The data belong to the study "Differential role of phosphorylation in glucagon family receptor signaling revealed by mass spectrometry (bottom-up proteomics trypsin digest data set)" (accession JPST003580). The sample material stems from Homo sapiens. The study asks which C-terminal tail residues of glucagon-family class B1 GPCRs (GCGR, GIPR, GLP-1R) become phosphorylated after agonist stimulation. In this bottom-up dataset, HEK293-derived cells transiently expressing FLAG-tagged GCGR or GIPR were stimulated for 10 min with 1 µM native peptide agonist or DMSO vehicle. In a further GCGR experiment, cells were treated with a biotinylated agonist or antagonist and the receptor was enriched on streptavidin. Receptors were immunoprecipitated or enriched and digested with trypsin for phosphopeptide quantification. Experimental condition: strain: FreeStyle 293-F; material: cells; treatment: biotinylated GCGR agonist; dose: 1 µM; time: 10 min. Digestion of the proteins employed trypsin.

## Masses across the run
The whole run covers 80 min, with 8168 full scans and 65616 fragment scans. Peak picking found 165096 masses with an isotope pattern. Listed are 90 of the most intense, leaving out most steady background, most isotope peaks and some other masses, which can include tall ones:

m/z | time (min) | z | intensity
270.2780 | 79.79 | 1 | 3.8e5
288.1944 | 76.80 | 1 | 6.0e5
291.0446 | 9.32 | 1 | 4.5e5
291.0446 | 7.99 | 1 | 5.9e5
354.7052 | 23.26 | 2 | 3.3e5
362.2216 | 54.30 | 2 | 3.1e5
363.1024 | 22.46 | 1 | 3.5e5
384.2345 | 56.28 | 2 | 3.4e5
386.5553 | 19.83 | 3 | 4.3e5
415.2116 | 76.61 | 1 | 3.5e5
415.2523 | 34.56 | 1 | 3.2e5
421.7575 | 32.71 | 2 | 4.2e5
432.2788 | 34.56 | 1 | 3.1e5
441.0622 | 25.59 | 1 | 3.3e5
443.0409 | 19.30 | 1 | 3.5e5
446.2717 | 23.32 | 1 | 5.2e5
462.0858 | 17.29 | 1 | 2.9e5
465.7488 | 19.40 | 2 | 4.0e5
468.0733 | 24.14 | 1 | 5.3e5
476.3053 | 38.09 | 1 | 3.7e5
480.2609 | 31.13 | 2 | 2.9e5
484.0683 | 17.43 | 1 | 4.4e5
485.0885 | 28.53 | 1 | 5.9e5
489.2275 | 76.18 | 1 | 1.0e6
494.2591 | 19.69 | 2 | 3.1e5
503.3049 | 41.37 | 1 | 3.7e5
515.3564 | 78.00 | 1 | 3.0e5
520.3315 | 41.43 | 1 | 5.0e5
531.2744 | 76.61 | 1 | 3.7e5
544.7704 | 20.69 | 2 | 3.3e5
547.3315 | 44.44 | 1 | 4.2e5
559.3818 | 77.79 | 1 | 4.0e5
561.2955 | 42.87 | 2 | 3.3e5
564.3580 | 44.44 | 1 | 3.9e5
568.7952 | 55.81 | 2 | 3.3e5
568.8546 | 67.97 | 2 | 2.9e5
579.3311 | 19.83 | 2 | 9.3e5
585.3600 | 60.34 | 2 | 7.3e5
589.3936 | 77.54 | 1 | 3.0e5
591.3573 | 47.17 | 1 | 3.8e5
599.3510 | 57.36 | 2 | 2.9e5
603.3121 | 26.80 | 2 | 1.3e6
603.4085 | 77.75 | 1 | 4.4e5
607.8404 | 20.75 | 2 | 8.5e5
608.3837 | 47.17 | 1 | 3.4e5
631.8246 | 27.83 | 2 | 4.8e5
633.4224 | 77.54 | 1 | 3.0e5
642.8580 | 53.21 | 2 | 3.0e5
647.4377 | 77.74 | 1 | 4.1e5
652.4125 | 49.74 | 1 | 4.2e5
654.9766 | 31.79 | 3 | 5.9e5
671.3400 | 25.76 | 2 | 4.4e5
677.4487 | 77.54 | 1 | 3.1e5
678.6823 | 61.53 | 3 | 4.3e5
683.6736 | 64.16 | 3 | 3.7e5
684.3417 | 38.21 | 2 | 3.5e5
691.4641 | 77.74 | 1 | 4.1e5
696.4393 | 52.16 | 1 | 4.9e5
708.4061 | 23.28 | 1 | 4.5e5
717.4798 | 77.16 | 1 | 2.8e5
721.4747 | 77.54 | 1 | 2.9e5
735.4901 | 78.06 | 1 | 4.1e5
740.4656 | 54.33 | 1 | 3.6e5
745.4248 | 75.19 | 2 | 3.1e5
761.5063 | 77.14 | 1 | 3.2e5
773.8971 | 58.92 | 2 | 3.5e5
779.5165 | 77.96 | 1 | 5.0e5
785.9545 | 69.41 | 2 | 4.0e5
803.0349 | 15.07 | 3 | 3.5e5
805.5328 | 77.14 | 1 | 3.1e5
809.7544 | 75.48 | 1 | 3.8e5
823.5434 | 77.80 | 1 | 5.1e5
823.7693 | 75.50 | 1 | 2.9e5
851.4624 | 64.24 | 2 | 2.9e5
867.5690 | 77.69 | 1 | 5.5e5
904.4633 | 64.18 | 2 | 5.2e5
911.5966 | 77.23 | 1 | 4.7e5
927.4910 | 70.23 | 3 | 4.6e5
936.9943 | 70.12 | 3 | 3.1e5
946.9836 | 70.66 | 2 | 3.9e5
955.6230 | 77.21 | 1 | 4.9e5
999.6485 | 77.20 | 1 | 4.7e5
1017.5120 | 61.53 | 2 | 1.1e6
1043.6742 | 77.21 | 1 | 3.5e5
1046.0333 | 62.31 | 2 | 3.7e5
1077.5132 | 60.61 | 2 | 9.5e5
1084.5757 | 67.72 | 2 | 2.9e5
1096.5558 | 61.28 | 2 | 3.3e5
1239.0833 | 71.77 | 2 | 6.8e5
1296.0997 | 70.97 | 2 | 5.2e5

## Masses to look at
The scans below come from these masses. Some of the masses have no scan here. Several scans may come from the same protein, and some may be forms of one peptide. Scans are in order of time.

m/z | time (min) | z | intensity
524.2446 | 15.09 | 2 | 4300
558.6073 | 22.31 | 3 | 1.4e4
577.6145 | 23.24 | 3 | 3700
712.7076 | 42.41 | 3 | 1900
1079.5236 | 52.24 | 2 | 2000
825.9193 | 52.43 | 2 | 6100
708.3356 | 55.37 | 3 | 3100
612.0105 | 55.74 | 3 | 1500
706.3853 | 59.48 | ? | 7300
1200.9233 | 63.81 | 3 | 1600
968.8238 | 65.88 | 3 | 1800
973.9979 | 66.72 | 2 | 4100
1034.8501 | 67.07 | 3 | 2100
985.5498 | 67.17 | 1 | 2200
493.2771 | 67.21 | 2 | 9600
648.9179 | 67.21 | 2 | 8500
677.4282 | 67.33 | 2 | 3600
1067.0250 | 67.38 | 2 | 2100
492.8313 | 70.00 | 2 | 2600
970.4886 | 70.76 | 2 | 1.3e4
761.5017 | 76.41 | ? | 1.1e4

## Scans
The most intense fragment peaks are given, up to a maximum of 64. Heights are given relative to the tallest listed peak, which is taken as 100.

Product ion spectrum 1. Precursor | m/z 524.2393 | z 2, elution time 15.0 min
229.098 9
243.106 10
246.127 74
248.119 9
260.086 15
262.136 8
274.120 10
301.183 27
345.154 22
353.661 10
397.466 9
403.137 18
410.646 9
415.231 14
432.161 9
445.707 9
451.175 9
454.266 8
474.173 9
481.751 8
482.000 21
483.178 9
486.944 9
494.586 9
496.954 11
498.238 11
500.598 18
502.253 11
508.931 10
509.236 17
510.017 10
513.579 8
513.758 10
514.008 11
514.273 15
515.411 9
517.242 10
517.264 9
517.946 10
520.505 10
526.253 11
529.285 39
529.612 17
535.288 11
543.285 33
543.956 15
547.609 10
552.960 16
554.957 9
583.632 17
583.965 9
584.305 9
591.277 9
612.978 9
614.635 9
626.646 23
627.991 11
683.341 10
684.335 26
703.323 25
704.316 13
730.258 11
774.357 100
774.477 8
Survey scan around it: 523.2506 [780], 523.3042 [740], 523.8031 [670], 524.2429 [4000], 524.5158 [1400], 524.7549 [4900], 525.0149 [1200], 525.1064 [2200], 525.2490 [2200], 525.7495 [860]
Potential peptides:
  C[Carbamidomethyl]IAC[Carbamidomethyl]QNPGK (confident, 99%)
From: E3 SUMO-protein ligase RanBP2 (RANBP2, P49792)
Ion assignments: a2 246.127, b2 274.120, y3 301.183, b3 345.154, C[Carbamidomethyl]QN internal 403.137, y4 415.231, AC[Carbamidomethyl]QN internal 474.173, y5-NH3 526.253, y5 543.285, y6 703.323, b6-NH3 730.258, y7 774.357

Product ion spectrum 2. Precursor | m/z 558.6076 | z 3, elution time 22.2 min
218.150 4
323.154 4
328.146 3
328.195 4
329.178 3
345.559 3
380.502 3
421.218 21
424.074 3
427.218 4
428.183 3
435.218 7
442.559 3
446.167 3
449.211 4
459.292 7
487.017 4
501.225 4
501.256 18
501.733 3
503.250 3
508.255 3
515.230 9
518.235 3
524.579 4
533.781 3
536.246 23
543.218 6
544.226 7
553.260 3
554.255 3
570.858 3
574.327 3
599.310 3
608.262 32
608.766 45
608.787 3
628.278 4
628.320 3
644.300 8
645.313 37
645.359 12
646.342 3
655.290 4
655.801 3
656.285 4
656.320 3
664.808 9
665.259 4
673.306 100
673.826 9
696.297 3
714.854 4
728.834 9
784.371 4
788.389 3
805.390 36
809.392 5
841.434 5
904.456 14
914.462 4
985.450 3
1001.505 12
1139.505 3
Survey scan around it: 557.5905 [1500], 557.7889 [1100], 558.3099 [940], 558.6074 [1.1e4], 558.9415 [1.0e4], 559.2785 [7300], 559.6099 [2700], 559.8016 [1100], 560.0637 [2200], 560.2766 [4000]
Potential peptides:
  RYESHPVC[Carbamidomethyl]ADLQAK (confident, 99%)
From: MICOS complex subunit MIC19 (CHCHD3, Q9NX63)
Ion assignments: y2 218.150, b5-H2O++ 328.146, y3-H2O 328.195, y3-NH3 329.178, a3 421.218, b7++ 435.218, VC[Carbamidomethyl]AD internal 446.167, b3 449.211, y4 459.292, y9++ 501.256, a4 508.255, b8++ 515.230, b4-H2O 518.235, b4 536.246, y5 574.327, b10++ 608.262, b10++ M+1 608.766, y6-NH3 628.320, a5 645.313, y6 645.359, b5-H2O 655.290, b11-H2O++ 655.801, b5-NH3 656.285, b11++ 664.808, b5 673.306, b12++ 728.834, y7 805.390, y8 904.456, y9 1001.505

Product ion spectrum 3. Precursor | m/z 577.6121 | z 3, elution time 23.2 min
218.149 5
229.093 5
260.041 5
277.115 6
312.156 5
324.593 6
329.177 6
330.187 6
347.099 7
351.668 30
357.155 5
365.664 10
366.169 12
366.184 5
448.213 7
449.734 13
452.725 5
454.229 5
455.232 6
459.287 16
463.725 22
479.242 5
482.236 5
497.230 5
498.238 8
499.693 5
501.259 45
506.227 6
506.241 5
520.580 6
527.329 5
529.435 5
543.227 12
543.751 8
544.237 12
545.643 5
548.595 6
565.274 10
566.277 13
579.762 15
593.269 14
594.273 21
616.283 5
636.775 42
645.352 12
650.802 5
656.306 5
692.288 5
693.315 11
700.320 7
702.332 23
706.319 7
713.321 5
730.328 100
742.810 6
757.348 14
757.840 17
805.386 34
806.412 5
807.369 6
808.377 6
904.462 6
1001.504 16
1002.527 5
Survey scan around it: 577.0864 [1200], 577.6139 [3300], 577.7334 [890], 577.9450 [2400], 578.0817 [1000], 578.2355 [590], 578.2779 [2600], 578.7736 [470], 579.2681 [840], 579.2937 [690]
Relative to scan 2, the neutral mass is about 57.01 Da heavier. Recurring here: scan 2's y2, y4, y6, y7, y8, y9 and y9++. Shifted by that mass, divided by the ion's charge: scan 2's b4 to 593.269, b5 to 730.328, b7++ to 463.725, b10++ to 636.775, b11++ to 693.315.
Potential peptides:
  [Carbamidomethyl]-RYESHPVC[Carbamidomethyl]ADLQAK (possible, 60%)
  other (possible, 40%)
From: MICOS complex subunit MIC19 (CHCHD3, Q9NX63), if the peptide is right
Ion assignments: y2 218.149, y3-NH3 329.177, C[Carbamidomethyl]AD internal 347.099, b5-NH3++ 357.155, b5++ 365.664, y8++ 452.725, y4 459.287, b7++ 463.725, y9++ 501.259, b3 506.241, b8++ 543.751, a4 565.274, b4 593.269, b10++ 636.775, y6 645.352, PVC[Carbamidomethyl]ADL internal 656.306, b11++ 693.315, a5 702.332, b5 730.328, b12++ 757.348, y7 805.386, y8 904.462, y9 1001.504

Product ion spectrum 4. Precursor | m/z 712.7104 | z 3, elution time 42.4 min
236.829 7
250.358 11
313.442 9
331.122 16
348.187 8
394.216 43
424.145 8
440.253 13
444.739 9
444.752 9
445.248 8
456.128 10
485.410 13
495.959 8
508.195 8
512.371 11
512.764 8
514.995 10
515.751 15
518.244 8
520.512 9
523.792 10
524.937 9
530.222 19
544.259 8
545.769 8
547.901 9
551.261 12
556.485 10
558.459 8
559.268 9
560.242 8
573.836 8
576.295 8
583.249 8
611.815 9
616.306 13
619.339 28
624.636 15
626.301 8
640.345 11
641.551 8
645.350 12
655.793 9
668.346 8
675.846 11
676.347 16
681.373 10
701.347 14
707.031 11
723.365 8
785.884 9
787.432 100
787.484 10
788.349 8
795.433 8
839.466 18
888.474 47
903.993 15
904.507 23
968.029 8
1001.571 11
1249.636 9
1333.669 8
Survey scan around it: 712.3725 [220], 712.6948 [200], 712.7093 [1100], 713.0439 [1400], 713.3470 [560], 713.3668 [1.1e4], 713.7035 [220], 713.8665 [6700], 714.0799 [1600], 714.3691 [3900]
Potential peptides:
  SDQQAQVHQLLTPASAISNK (probable, 90%)
From: Trinucleotide repeat-containing gene 6A protein (TNRC6A, Q8NDV7)
Ion assignments: b3 331.122, y3 348.187, y8++ 394.216, PASAI internal 440.253, y9++ 444.739, b5 530.222, b10-H2O++ 559.268, b11-NH3++ 616.306, y6 619.339, y18+++ 645.350, y13-H2O++ 681.373, prec-NH3+++ 707.031, y8 787.432, y15-NH3++ 795.433, y16++ 839.466, y9 888.474, y10 1001.571

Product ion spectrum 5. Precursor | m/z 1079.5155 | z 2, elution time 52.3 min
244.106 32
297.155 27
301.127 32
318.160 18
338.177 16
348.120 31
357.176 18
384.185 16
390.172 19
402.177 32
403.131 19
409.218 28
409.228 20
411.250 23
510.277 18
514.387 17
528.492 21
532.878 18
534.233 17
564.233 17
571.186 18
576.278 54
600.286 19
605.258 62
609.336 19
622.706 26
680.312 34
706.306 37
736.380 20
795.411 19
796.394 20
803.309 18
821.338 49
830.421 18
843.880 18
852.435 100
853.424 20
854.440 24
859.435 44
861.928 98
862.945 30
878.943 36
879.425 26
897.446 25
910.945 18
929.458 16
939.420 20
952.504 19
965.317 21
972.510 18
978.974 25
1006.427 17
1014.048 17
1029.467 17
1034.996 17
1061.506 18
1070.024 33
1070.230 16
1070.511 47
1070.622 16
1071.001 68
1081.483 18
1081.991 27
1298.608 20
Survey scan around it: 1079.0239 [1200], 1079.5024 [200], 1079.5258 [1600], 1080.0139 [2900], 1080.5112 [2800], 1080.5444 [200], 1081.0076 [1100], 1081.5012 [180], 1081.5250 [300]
Potential peptides:
  GWGTPAQN[Deamidated]TGTNLPSVEWNK (unlikely, 25%)
  GWGTPAQNTGTN[Deamidated]LPSVEWNK (unlikely, 15%)
  other (possible, 60%)
These differ only in where the modification sits.
From: Trinucleotide repeat-containing gene 6A protein (TNRC6A, Q8NDV7), if the peptide is right
Ion assignments (first sequence): b2 244.106, PAQ internal 297.155, b3 301.127, b4 402.177, y4 576.278, b7-H2O 680.312, y7 859.435, y16++ 878.943, y17++ 929.458, y8 972.510, prec-H2O++ 1070.511, prec-NH3++ 1071.001

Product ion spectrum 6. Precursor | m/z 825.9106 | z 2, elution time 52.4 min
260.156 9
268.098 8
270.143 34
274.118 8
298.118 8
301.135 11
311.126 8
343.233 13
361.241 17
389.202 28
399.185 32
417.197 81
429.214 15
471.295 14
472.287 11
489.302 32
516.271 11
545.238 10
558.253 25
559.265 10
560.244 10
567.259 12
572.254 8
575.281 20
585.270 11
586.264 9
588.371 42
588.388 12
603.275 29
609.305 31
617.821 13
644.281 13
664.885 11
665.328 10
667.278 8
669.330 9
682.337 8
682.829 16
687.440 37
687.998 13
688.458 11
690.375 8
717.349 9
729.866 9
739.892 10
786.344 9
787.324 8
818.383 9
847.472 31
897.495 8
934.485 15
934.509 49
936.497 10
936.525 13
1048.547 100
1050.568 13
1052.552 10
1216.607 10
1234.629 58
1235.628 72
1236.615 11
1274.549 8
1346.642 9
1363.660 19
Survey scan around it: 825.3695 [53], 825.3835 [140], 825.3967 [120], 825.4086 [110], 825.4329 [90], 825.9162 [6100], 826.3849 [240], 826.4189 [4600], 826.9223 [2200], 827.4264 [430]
Potential peptides:
  SSLEWNSC[Carbamidomethyl]VVQTLK (confident, 99%)
From: E3 SUMO-protein ligase RanBP2 (RANBP2, P49792) (or a close relative)
Ion assignments: a3 260.156, b3-H2O 270.143, y3-H2O 343.233, y3 361.241, a4 389.202, b4-H2O 399.185, b4 417.197, LEW internal 429.214, y4-H2O 471.295, y4 489.302, y9-NH3++ 516.271, a5 575.281, b5-H2O 585.270, y5 588.371, b5 603.275, y10-NH3++ 609.305, y10++ 617.821, y11++ 682.337, y6 687.440, y12-H2O++ 729.866, b7-H2O 786.344, b7-NH3 787.324, y7 847.472, y8 934.509, y9 1048.547, y10-H2O 1216.607, y10 1234.629, y10 M+1 1235.628, y11-NH3 1346.642, y11 1363.660

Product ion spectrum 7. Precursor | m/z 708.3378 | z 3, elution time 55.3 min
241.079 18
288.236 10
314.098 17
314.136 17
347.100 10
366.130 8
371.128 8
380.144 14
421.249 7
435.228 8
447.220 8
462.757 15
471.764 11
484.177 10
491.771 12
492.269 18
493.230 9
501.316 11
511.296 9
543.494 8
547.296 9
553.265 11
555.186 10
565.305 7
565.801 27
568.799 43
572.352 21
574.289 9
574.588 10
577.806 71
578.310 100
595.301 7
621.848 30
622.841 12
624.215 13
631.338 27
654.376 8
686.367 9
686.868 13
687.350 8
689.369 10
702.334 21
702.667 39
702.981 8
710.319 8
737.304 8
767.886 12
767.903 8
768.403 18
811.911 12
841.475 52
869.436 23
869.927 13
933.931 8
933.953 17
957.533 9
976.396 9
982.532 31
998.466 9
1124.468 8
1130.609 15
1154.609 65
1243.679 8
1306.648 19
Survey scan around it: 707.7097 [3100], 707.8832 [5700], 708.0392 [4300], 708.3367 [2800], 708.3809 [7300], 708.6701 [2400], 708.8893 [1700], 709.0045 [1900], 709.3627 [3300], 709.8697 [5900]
Potential peptides:
  QEEDSYEIFIC[Carbamidomethyl]HANVIR (confident, 99%)
From: Serine/threonine-protein phosphatase PGAM5, mitochondrial (PGAM5, Q96HS1)
Ion assignments: b2-NH3 241.079, DSY internal 366.130, y7++ 435.228, b4-H2O 484.177, y8++ 491.771, SYEI internal 493.230, y4 501.316, y9++ 565.305, y5 572.352, y10++ 621.848, y11++ 686.367, y11++ M+1 686.868, prec-H2O+++ 702.334, prec-NH3+++ 702.667, y12++ 767.903, y7 869.436, b8-H2O 976.396, y8 982.532

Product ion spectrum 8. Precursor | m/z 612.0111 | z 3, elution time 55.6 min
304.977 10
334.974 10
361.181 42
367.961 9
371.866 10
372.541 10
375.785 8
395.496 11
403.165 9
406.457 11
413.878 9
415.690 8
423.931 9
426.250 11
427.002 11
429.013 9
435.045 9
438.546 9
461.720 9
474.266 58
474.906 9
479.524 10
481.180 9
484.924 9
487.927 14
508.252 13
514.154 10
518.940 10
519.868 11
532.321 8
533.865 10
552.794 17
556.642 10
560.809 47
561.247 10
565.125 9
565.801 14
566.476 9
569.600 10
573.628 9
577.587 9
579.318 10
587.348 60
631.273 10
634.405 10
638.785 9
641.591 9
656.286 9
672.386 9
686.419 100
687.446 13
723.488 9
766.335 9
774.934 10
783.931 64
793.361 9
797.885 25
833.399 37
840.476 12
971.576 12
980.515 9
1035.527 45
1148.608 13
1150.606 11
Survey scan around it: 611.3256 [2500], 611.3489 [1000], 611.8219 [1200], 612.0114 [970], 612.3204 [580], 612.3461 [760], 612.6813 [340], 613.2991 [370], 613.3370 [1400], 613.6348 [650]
Potential peptides:
  GPLPLRDDNGIVLLGER (confident, 99%)
From: Serine/threonine-protein kinase mTOR (MTOR, P42345)
Ion assignments: y3 361.181, y4 474.266, b11-H2O++ 565.801, y5 587.348, b6 634.405, y6 686.419, y14-H2O++ 774.934, y14++ 783.931, y15++ 840.476, b10 1035.527, b11 1148.608

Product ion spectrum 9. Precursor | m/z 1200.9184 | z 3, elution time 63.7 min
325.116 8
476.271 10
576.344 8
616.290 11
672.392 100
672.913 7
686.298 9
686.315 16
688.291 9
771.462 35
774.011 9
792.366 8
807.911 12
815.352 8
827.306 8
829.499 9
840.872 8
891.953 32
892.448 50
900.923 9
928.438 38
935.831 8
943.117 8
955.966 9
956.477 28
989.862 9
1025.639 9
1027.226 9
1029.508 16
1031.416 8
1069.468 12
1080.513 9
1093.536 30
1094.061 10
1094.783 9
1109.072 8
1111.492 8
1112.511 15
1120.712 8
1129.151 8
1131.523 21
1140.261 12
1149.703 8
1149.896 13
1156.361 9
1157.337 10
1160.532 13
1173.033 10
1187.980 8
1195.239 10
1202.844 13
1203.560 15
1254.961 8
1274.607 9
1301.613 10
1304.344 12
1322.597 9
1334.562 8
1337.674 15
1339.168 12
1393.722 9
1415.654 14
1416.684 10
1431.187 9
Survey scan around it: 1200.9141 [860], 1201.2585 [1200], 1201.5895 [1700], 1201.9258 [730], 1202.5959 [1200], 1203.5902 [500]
Potential peptides:
  NGQESGLEIGTDTIQFGAPASNGNENEVVPVLSEK (probable, 90%)
From: Protein PRRC2C (PRRC2C, Q9Y520)
Ion assignments: y4 476.271, y6 672.392, b7 686.315, y7 771.462, y15++ 807.911, b8 815.352, y17++ 891.953, y17++ M+1 892.448, b9 928.438, y19++ 955.966, y20++ 1029.508, b11-NH3 1069.468, y21++ 1093.536, prec-NH3+++ 1195.239, b14 1415.654

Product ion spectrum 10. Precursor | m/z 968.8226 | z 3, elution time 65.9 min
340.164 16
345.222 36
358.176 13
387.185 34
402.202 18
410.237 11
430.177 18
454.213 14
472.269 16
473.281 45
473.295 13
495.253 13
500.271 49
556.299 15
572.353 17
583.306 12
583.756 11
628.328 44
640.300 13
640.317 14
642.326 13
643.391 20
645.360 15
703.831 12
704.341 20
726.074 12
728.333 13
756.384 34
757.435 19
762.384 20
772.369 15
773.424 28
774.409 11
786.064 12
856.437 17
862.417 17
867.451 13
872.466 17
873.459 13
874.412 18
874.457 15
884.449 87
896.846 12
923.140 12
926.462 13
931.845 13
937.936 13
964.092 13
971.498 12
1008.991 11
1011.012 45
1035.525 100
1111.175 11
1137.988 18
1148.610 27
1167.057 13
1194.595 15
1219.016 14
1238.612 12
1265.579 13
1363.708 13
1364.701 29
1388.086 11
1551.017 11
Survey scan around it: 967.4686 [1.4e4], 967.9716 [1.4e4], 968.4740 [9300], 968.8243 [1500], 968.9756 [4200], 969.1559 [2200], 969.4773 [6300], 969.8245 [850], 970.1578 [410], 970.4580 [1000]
Potential peptides:
  [Carbamidomethyl]-VTELQQQPLC[Carbamidomethyl]TSVNTIYDNAVQGLR (likely, 75%)
  other (unlikely, 25%)
From: Leucine-rich repeat-containing protein 59 (LRRC59, Q96AG4), if the peptide is right
Ion assignments: y3 345.222, b3 387.185, TSVN internal 402.202, y4 473.281, b4 500.271, y5 572.353, b5 628.328, y6 643.391, b6 756.384, y7 757.435, y8 872.466, b7 884.449, y18++ 1011.012, y9 1035.525, y10 1148.610, y21-NH3++ 1194.595, y12 1363.708

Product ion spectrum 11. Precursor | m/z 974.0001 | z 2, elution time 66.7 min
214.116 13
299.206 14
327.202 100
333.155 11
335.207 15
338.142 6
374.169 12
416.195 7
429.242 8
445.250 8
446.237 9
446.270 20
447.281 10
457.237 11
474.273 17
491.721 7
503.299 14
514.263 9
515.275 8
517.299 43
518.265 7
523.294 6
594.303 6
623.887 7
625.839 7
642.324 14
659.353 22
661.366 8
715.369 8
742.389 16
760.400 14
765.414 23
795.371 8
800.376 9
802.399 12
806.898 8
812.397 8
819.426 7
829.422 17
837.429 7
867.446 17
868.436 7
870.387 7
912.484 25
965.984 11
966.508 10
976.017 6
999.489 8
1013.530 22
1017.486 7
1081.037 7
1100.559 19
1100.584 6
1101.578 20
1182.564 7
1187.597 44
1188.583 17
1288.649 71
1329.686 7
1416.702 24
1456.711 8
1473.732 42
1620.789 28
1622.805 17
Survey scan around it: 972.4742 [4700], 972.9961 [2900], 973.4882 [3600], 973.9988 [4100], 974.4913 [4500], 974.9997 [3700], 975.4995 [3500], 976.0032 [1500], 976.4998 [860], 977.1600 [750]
Potential peptides:
  [Carbamidomethyl]-GVIFGQTSSTFTFADLAK (likely, 70%)
  other (unlikely, 30%)
From: E3 SUMO-protein ligase RanBP2 (RANBP2, P49792), if the peptide is right
Ion assignments: b2 214.116, a3 299.206, b3 327.202, FGQ internal 333.155, GQTS internal 374.169, y4-NH3 429.242, b4 474.273, y5 517.299, y11++ 594.303, b6-NH3 642.324, b6 659.353, b7-H2O 742.389, b7 760.400, y7 765.414, y15-NH3++ 802.399, b8-H2O 829.422, y16++ 867.446, y8 912.484, y9 1013.530, y10 1100.559, b11 1182.564, y11 1187.597, y12 1288.649, y13 1416.702, y14-NH3 1456.711, y14 1473.732, y15 1620.789

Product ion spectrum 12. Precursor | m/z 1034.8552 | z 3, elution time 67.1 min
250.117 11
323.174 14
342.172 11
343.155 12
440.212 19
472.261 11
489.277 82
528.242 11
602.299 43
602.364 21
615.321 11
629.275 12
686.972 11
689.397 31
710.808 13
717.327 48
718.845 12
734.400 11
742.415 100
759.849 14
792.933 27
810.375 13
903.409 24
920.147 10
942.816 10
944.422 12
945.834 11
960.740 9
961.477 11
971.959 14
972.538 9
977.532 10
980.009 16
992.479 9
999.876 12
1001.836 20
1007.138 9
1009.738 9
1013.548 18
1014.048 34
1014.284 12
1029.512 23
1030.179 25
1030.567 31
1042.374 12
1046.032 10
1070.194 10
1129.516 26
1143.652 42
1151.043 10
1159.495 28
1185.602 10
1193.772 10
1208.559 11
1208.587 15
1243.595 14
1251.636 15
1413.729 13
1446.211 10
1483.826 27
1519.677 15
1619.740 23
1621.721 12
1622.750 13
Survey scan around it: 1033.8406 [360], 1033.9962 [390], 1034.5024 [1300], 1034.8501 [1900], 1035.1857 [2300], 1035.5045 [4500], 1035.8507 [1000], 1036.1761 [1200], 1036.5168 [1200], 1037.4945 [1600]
Potential peptides:
  [Carbamidomethyl]-GYPNIDPETDPYVTPGSVINNLSINTVR (unlikely, 35%)
  other (likely, 65%)
From: Trinucleotide repeat-containing gene 6A protein (TNRC6A, Q8NDV7), if the peptide is right
Ion assignments: a2 250.117, y4 489.277, b5 602.299, y5 602.364, PYVTPG internal 615.321, y6 689.397, b6 717.327, y14++ 742.415, y15++ 792.933, y18++ 972.538, y9-NH3 1013.548, y9 1030.567, y10 1143.652, b10 1159.495, y14 1483.826, b14 1619.740

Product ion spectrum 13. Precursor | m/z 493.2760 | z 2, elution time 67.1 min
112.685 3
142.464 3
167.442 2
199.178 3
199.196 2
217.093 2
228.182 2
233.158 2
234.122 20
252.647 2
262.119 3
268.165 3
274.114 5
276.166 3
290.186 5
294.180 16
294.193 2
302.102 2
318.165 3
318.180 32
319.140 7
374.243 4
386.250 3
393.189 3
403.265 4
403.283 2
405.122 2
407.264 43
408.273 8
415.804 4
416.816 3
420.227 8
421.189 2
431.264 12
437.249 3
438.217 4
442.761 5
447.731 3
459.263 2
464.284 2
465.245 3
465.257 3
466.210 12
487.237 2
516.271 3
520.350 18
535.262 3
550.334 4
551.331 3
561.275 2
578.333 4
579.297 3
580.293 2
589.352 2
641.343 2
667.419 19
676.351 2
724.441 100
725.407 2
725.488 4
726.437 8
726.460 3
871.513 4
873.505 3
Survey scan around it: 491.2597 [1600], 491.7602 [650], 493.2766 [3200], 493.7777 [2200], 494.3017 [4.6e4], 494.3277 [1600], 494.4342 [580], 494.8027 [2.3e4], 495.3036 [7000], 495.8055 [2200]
Potential peptides:
  [Carbamidomethyl]-GFGFILFK (probable, 90%)
From: Heterogeneous nuclear ribonucleoprotein A/B (HNRNPAB, Q99729)
Ion assignments: a2 234.122, b2 262.119, y2 294.180, GFI internal 318.180, b3 319.140, FIL internal 374.243, y3 407.264, GFIL internal 431.264, a4 438.217, b4 466.210, y4 520.350, b5-H2O 561.275, b5 579.297, y5 667.419, y6 724.441, y7 871.513

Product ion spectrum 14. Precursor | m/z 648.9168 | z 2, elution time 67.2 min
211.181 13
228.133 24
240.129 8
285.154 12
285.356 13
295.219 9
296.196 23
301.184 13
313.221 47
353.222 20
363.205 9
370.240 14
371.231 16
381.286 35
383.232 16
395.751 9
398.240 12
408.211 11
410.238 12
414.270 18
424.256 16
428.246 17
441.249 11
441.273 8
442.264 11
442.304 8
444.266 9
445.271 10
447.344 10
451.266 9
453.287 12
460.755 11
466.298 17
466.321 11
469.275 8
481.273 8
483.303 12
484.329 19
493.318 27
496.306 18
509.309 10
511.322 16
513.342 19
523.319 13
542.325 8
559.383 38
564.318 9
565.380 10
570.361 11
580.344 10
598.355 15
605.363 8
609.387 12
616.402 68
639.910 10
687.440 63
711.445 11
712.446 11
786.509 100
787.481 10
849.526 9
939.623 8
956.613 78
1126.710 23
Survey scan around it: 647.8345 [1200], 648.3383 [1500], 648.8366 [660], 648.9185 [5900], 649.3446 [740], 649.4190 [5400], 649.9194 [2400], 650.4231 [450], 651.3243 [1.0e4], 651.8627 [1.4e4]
Potential peptides:
  GLGLGIVAGSLLVK (confident, 99%)
From: Mannose-P-dolichol utilization defect 1 protein (MPDU1, O75352)
Ion assignments: b3 228.133, GSLL internal 371.231, b5 398.240, b6-H2O 493.318, b6 511.322, y5 559.383, y6 616.402, prec-H2O++ 639.910, y7 687.440, y8 786.509, y10 956.613, y12 1126.710

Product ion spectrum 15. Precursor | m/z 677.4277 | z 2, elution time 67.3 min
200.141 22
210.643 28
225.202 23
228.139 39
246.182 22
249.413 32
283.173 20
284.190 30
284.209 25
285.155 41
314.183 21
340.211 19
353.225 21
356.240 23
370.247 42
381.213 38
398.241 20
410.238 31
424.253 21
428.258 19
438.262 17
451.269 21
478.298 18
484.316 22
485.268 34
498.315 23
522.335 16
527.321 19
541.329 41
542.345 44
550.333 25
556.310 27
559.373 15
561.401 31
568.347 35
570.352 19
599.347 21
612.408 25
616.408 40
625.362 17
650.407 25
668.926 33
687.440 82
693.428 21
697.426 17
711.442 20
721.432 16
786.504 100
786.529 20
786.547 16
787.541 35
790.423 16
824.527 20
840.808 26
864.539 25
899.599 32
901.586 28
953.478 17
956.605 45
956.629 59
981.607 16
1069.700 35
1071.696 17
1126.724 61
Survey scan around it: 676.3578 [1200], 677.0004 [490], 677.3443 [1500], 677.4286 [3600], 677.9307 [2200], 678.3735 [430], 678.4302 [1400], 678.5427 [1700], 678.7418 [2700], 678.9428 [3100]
Against scan 14, this peptide measures about 57.02 Da heavier. Shared peaks include scan 14's y5, y6, y7, y8, y10 and y12. Moved by the same mass: scan 14's b3 to 285.155, b6 to 568.347.
Potential peptides:
  [Carbamidomethyl]-GLGLGIVAGSLLVK (likely, 70%)
  other (unlikely, 30%)
From: Mannose-P-dolichol utilization defect 1 protein (MPDU1, O75352), if the peptide is right
Ion assignments: a2 200.141, y2 246.182, b3 285.155, a4 370.247, b4 398.241, y5-NH3 542.345, b6-H2O 550.333, y5 559.373, b6 568.347, y6 616.408, prec-NH3++ 668.926, y7 687.440, y8 786.504, y9 899.599, y10 956.605, y11 1069.700, y12 1126.724

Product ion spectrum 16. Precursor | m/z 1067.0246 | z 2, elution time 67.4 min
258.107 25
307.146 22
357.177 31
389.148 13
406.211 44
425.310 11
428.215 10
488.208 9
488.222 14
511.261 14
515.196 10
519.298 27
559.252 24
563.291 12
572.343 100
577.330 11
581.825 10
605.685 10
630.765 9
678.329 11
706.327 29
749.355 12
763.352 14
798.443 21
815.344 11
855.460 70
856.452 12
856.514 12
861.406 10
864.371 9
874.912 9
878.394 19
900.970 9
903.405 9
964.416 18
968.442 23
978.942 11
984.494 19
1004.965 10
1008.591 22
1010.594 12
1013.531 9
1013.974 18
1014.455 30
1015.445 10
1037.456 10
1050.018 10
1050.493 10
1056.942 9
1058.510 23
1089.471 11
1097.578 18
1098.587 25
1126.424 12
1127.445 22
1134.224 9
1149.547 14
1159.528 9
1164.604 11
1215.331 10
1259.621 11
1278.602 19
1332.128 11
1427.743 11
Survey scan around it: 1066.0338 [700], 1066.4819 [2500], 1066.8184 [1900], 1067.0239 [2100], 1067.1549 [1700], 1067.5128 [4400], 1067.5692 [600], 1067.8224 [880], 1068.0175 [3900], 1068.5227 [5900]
Potential peptides:
  DAAVMAFGC[Carbamidomethyl]ILEGPEPSQLK (confident, 99%)
From: Importin subunit beta-1 (KPNB1, Q14974)
Ion assignments: b3 258.107, b4 357.177, b5 488.222, b6 559.252, y5 572.343, a7 678.329, b7 706.327, b8 763.352, y7 798.443, y8 855.460, y9 984.494, prec-NH3++ 1058.510, y10 1097.578, b11 1149.547, b12 1278.602, y13 1427.743

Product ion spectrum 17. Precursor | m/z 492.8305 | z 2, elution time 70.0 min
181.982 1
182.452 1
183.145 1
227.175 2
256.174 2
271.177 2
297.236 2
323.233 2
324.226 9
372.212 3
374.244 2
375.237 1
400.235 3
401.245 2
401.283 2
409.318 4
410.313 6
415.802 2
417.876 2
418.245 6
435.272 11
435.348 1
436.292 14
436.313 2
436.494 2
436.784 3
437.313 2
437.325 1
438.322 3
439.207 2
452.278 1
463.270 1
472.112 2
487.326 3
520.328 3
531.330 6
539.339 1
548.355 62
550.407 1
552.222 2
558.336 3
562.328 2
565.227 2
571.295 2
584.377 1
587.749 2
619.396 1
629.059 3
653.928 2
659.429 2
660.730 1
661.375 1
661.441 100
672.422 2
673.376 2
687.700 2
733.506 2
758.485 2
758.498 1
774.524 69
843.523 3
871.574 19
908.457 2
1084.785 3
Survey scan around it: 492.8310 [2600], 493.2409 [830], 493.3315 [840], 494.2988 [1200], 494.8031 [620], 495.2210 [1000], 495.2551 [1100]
Potential peptides:
  LPLIIFLR (confident, 99%)
From: Small ribosomal subunit protein eS4, X isoform (RPS4X, P62701)
Ion assignments: LI internal 227.175, y2-NH3 271.177, b3 324.226, IIF internal 374.244, a4 409.318, y3-NH3 418.245, y3 435.272, y7++ 436.292, b4 437.313, LIIF internal 487.326, y4-NH3 531.330, y4 548.355, PLIIF internal 584.377, y5 661.441, y6 774.524, y7 871.574

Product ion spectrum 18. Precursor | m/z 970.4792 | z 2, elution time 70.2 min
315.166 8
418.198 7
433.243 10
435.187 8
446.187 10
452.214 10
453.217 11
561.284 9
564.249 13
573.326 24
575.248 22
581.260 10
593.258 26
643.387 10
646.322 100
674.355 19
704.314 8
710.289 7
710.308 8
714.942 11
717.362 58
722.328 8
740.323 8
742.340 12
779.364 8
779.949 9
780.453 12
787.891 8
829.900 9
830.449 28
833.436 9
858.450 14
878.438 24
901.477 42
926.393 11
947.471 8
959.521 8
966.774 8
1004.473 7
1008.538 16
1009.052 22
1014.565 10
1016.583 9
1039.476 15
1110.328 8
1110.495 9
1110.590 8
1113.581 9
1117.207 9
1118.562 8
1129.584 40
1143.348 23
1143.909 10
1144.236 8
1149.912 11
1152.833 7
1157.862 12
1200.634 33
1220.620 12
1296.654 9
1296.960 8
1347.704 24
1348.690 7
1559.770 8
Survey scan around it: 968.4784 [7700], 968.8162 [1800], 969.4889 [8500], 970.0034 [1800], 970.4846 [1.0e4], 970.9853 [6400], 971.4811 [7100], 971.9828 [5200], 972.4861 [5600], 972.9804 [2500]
Potential peptides:
  SASAEFFADIALAPMEAAK (confident, 99%)
From: Isoform B of Solute carrier family 25 member 3 (SLC25A3, Q00325-2) (or a close relative)
Ion assignments: a5 418.198, SAEF internal 435.187, b5 446.187, b6-H2O 575.248, b6 593.258, y6 646.322, y13++ 674.355, y7 717.362, b7-H2O 722.328, b7 740.323, y8 830.449, y9 901.477, b9 926.393, y10 1014.565, b10 1039.476, b11 1110.495, y11 1129.584, y12 1200.634, y13 1347.704

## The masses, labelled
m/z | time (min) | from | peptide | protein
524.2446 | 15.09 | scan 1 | C[Carbamidomethyl]IAC[Carbamidomethyl]QNPGK | RANBP2
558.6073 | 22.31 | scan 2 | RYESHPVC[Carbamidomethyl]ADLQAK | CHCHD3
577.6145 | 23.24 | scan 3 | [Carbamidomethyl]-RYESHPVC[Carbamidomethyl]ADLQAK (uncertain) | CHCHD3, if the peptide is right
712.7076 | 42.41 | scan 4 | SDQQAQVHQLLTPASAISNK | TNRC6A
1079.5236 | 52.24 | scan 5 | GWGTPAQN[Deamidated]TGTNLPSVEWNK (only a guess) | TNRC6A, if the peptide is right
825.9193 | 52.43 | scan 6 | SSLEWNSC[Carbamidomethyl]VVQTLK | RANBP2 (or a close relative)
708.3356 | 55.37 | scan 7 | QEEDSYEIFIC[Carbamidomethyl]HANVIR | PGAM5
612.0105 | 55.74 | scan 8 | GPLPLRDDNGIVLLGER | MTOR
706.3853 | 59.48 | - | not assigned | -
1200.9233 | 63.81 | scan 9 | NGQESGLEIGTDTIQFGAPASNGNENEVVPVLSEK | PRRC2C
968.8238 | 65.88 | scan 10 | [Carbamidomethyl]-VTELQQQPLC[Carbamidomethyl]TSVNTIYDNAVQGLR (uncertain) | LRRC59, if the peptide is right
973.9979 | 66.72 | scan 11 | [Carbamidomethyl]-GVIFGQTSSTFTFADLAK (uncertain) | RANBP2, if the peptide is right
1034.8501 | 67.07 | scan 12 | [Carbamidomethyl]-GYPNIDPETDPYVTPGSVINNLSINTVR (only a guess) | TNRC6A, if the peptide is right
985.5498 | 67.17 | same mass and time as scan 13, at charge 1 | [Carbamidomethyl]-GFGFILFK | HNRNPAB
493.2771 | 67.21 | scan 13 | [Carbamidomethyl]-GFGFILFK | HNRNPAB
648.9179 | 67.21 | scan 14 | GLGLGIVAGSLLVK | MPDU1
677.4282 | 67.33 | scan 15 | [Carbamidomethyl]-GLGLGIVAGSLLVK (uncertain) | MPDU1, if the peptide is right
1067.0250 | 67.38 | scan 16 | DAAVMAFGC[Carbamidomethyl]ILEGPEPSQLK | KPNB1
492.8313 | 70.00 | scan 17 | LPLIIFLR | RPS4X
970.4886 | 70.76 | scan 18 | SASAEFFADIALAPMEAAK | SLC25A3 (or a close relative)
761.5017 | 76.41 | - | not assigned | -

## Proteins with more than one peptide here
- Scans 1 and 6: 2 peptides of E3 SUMO-protein ligase RanBP2 (RANBP2, P49792). These scans cover residues 199-212 and 1626-1634 of its 3224 residues. 1 of the peptides could also come from a close relative. Scan 11 may belong here too.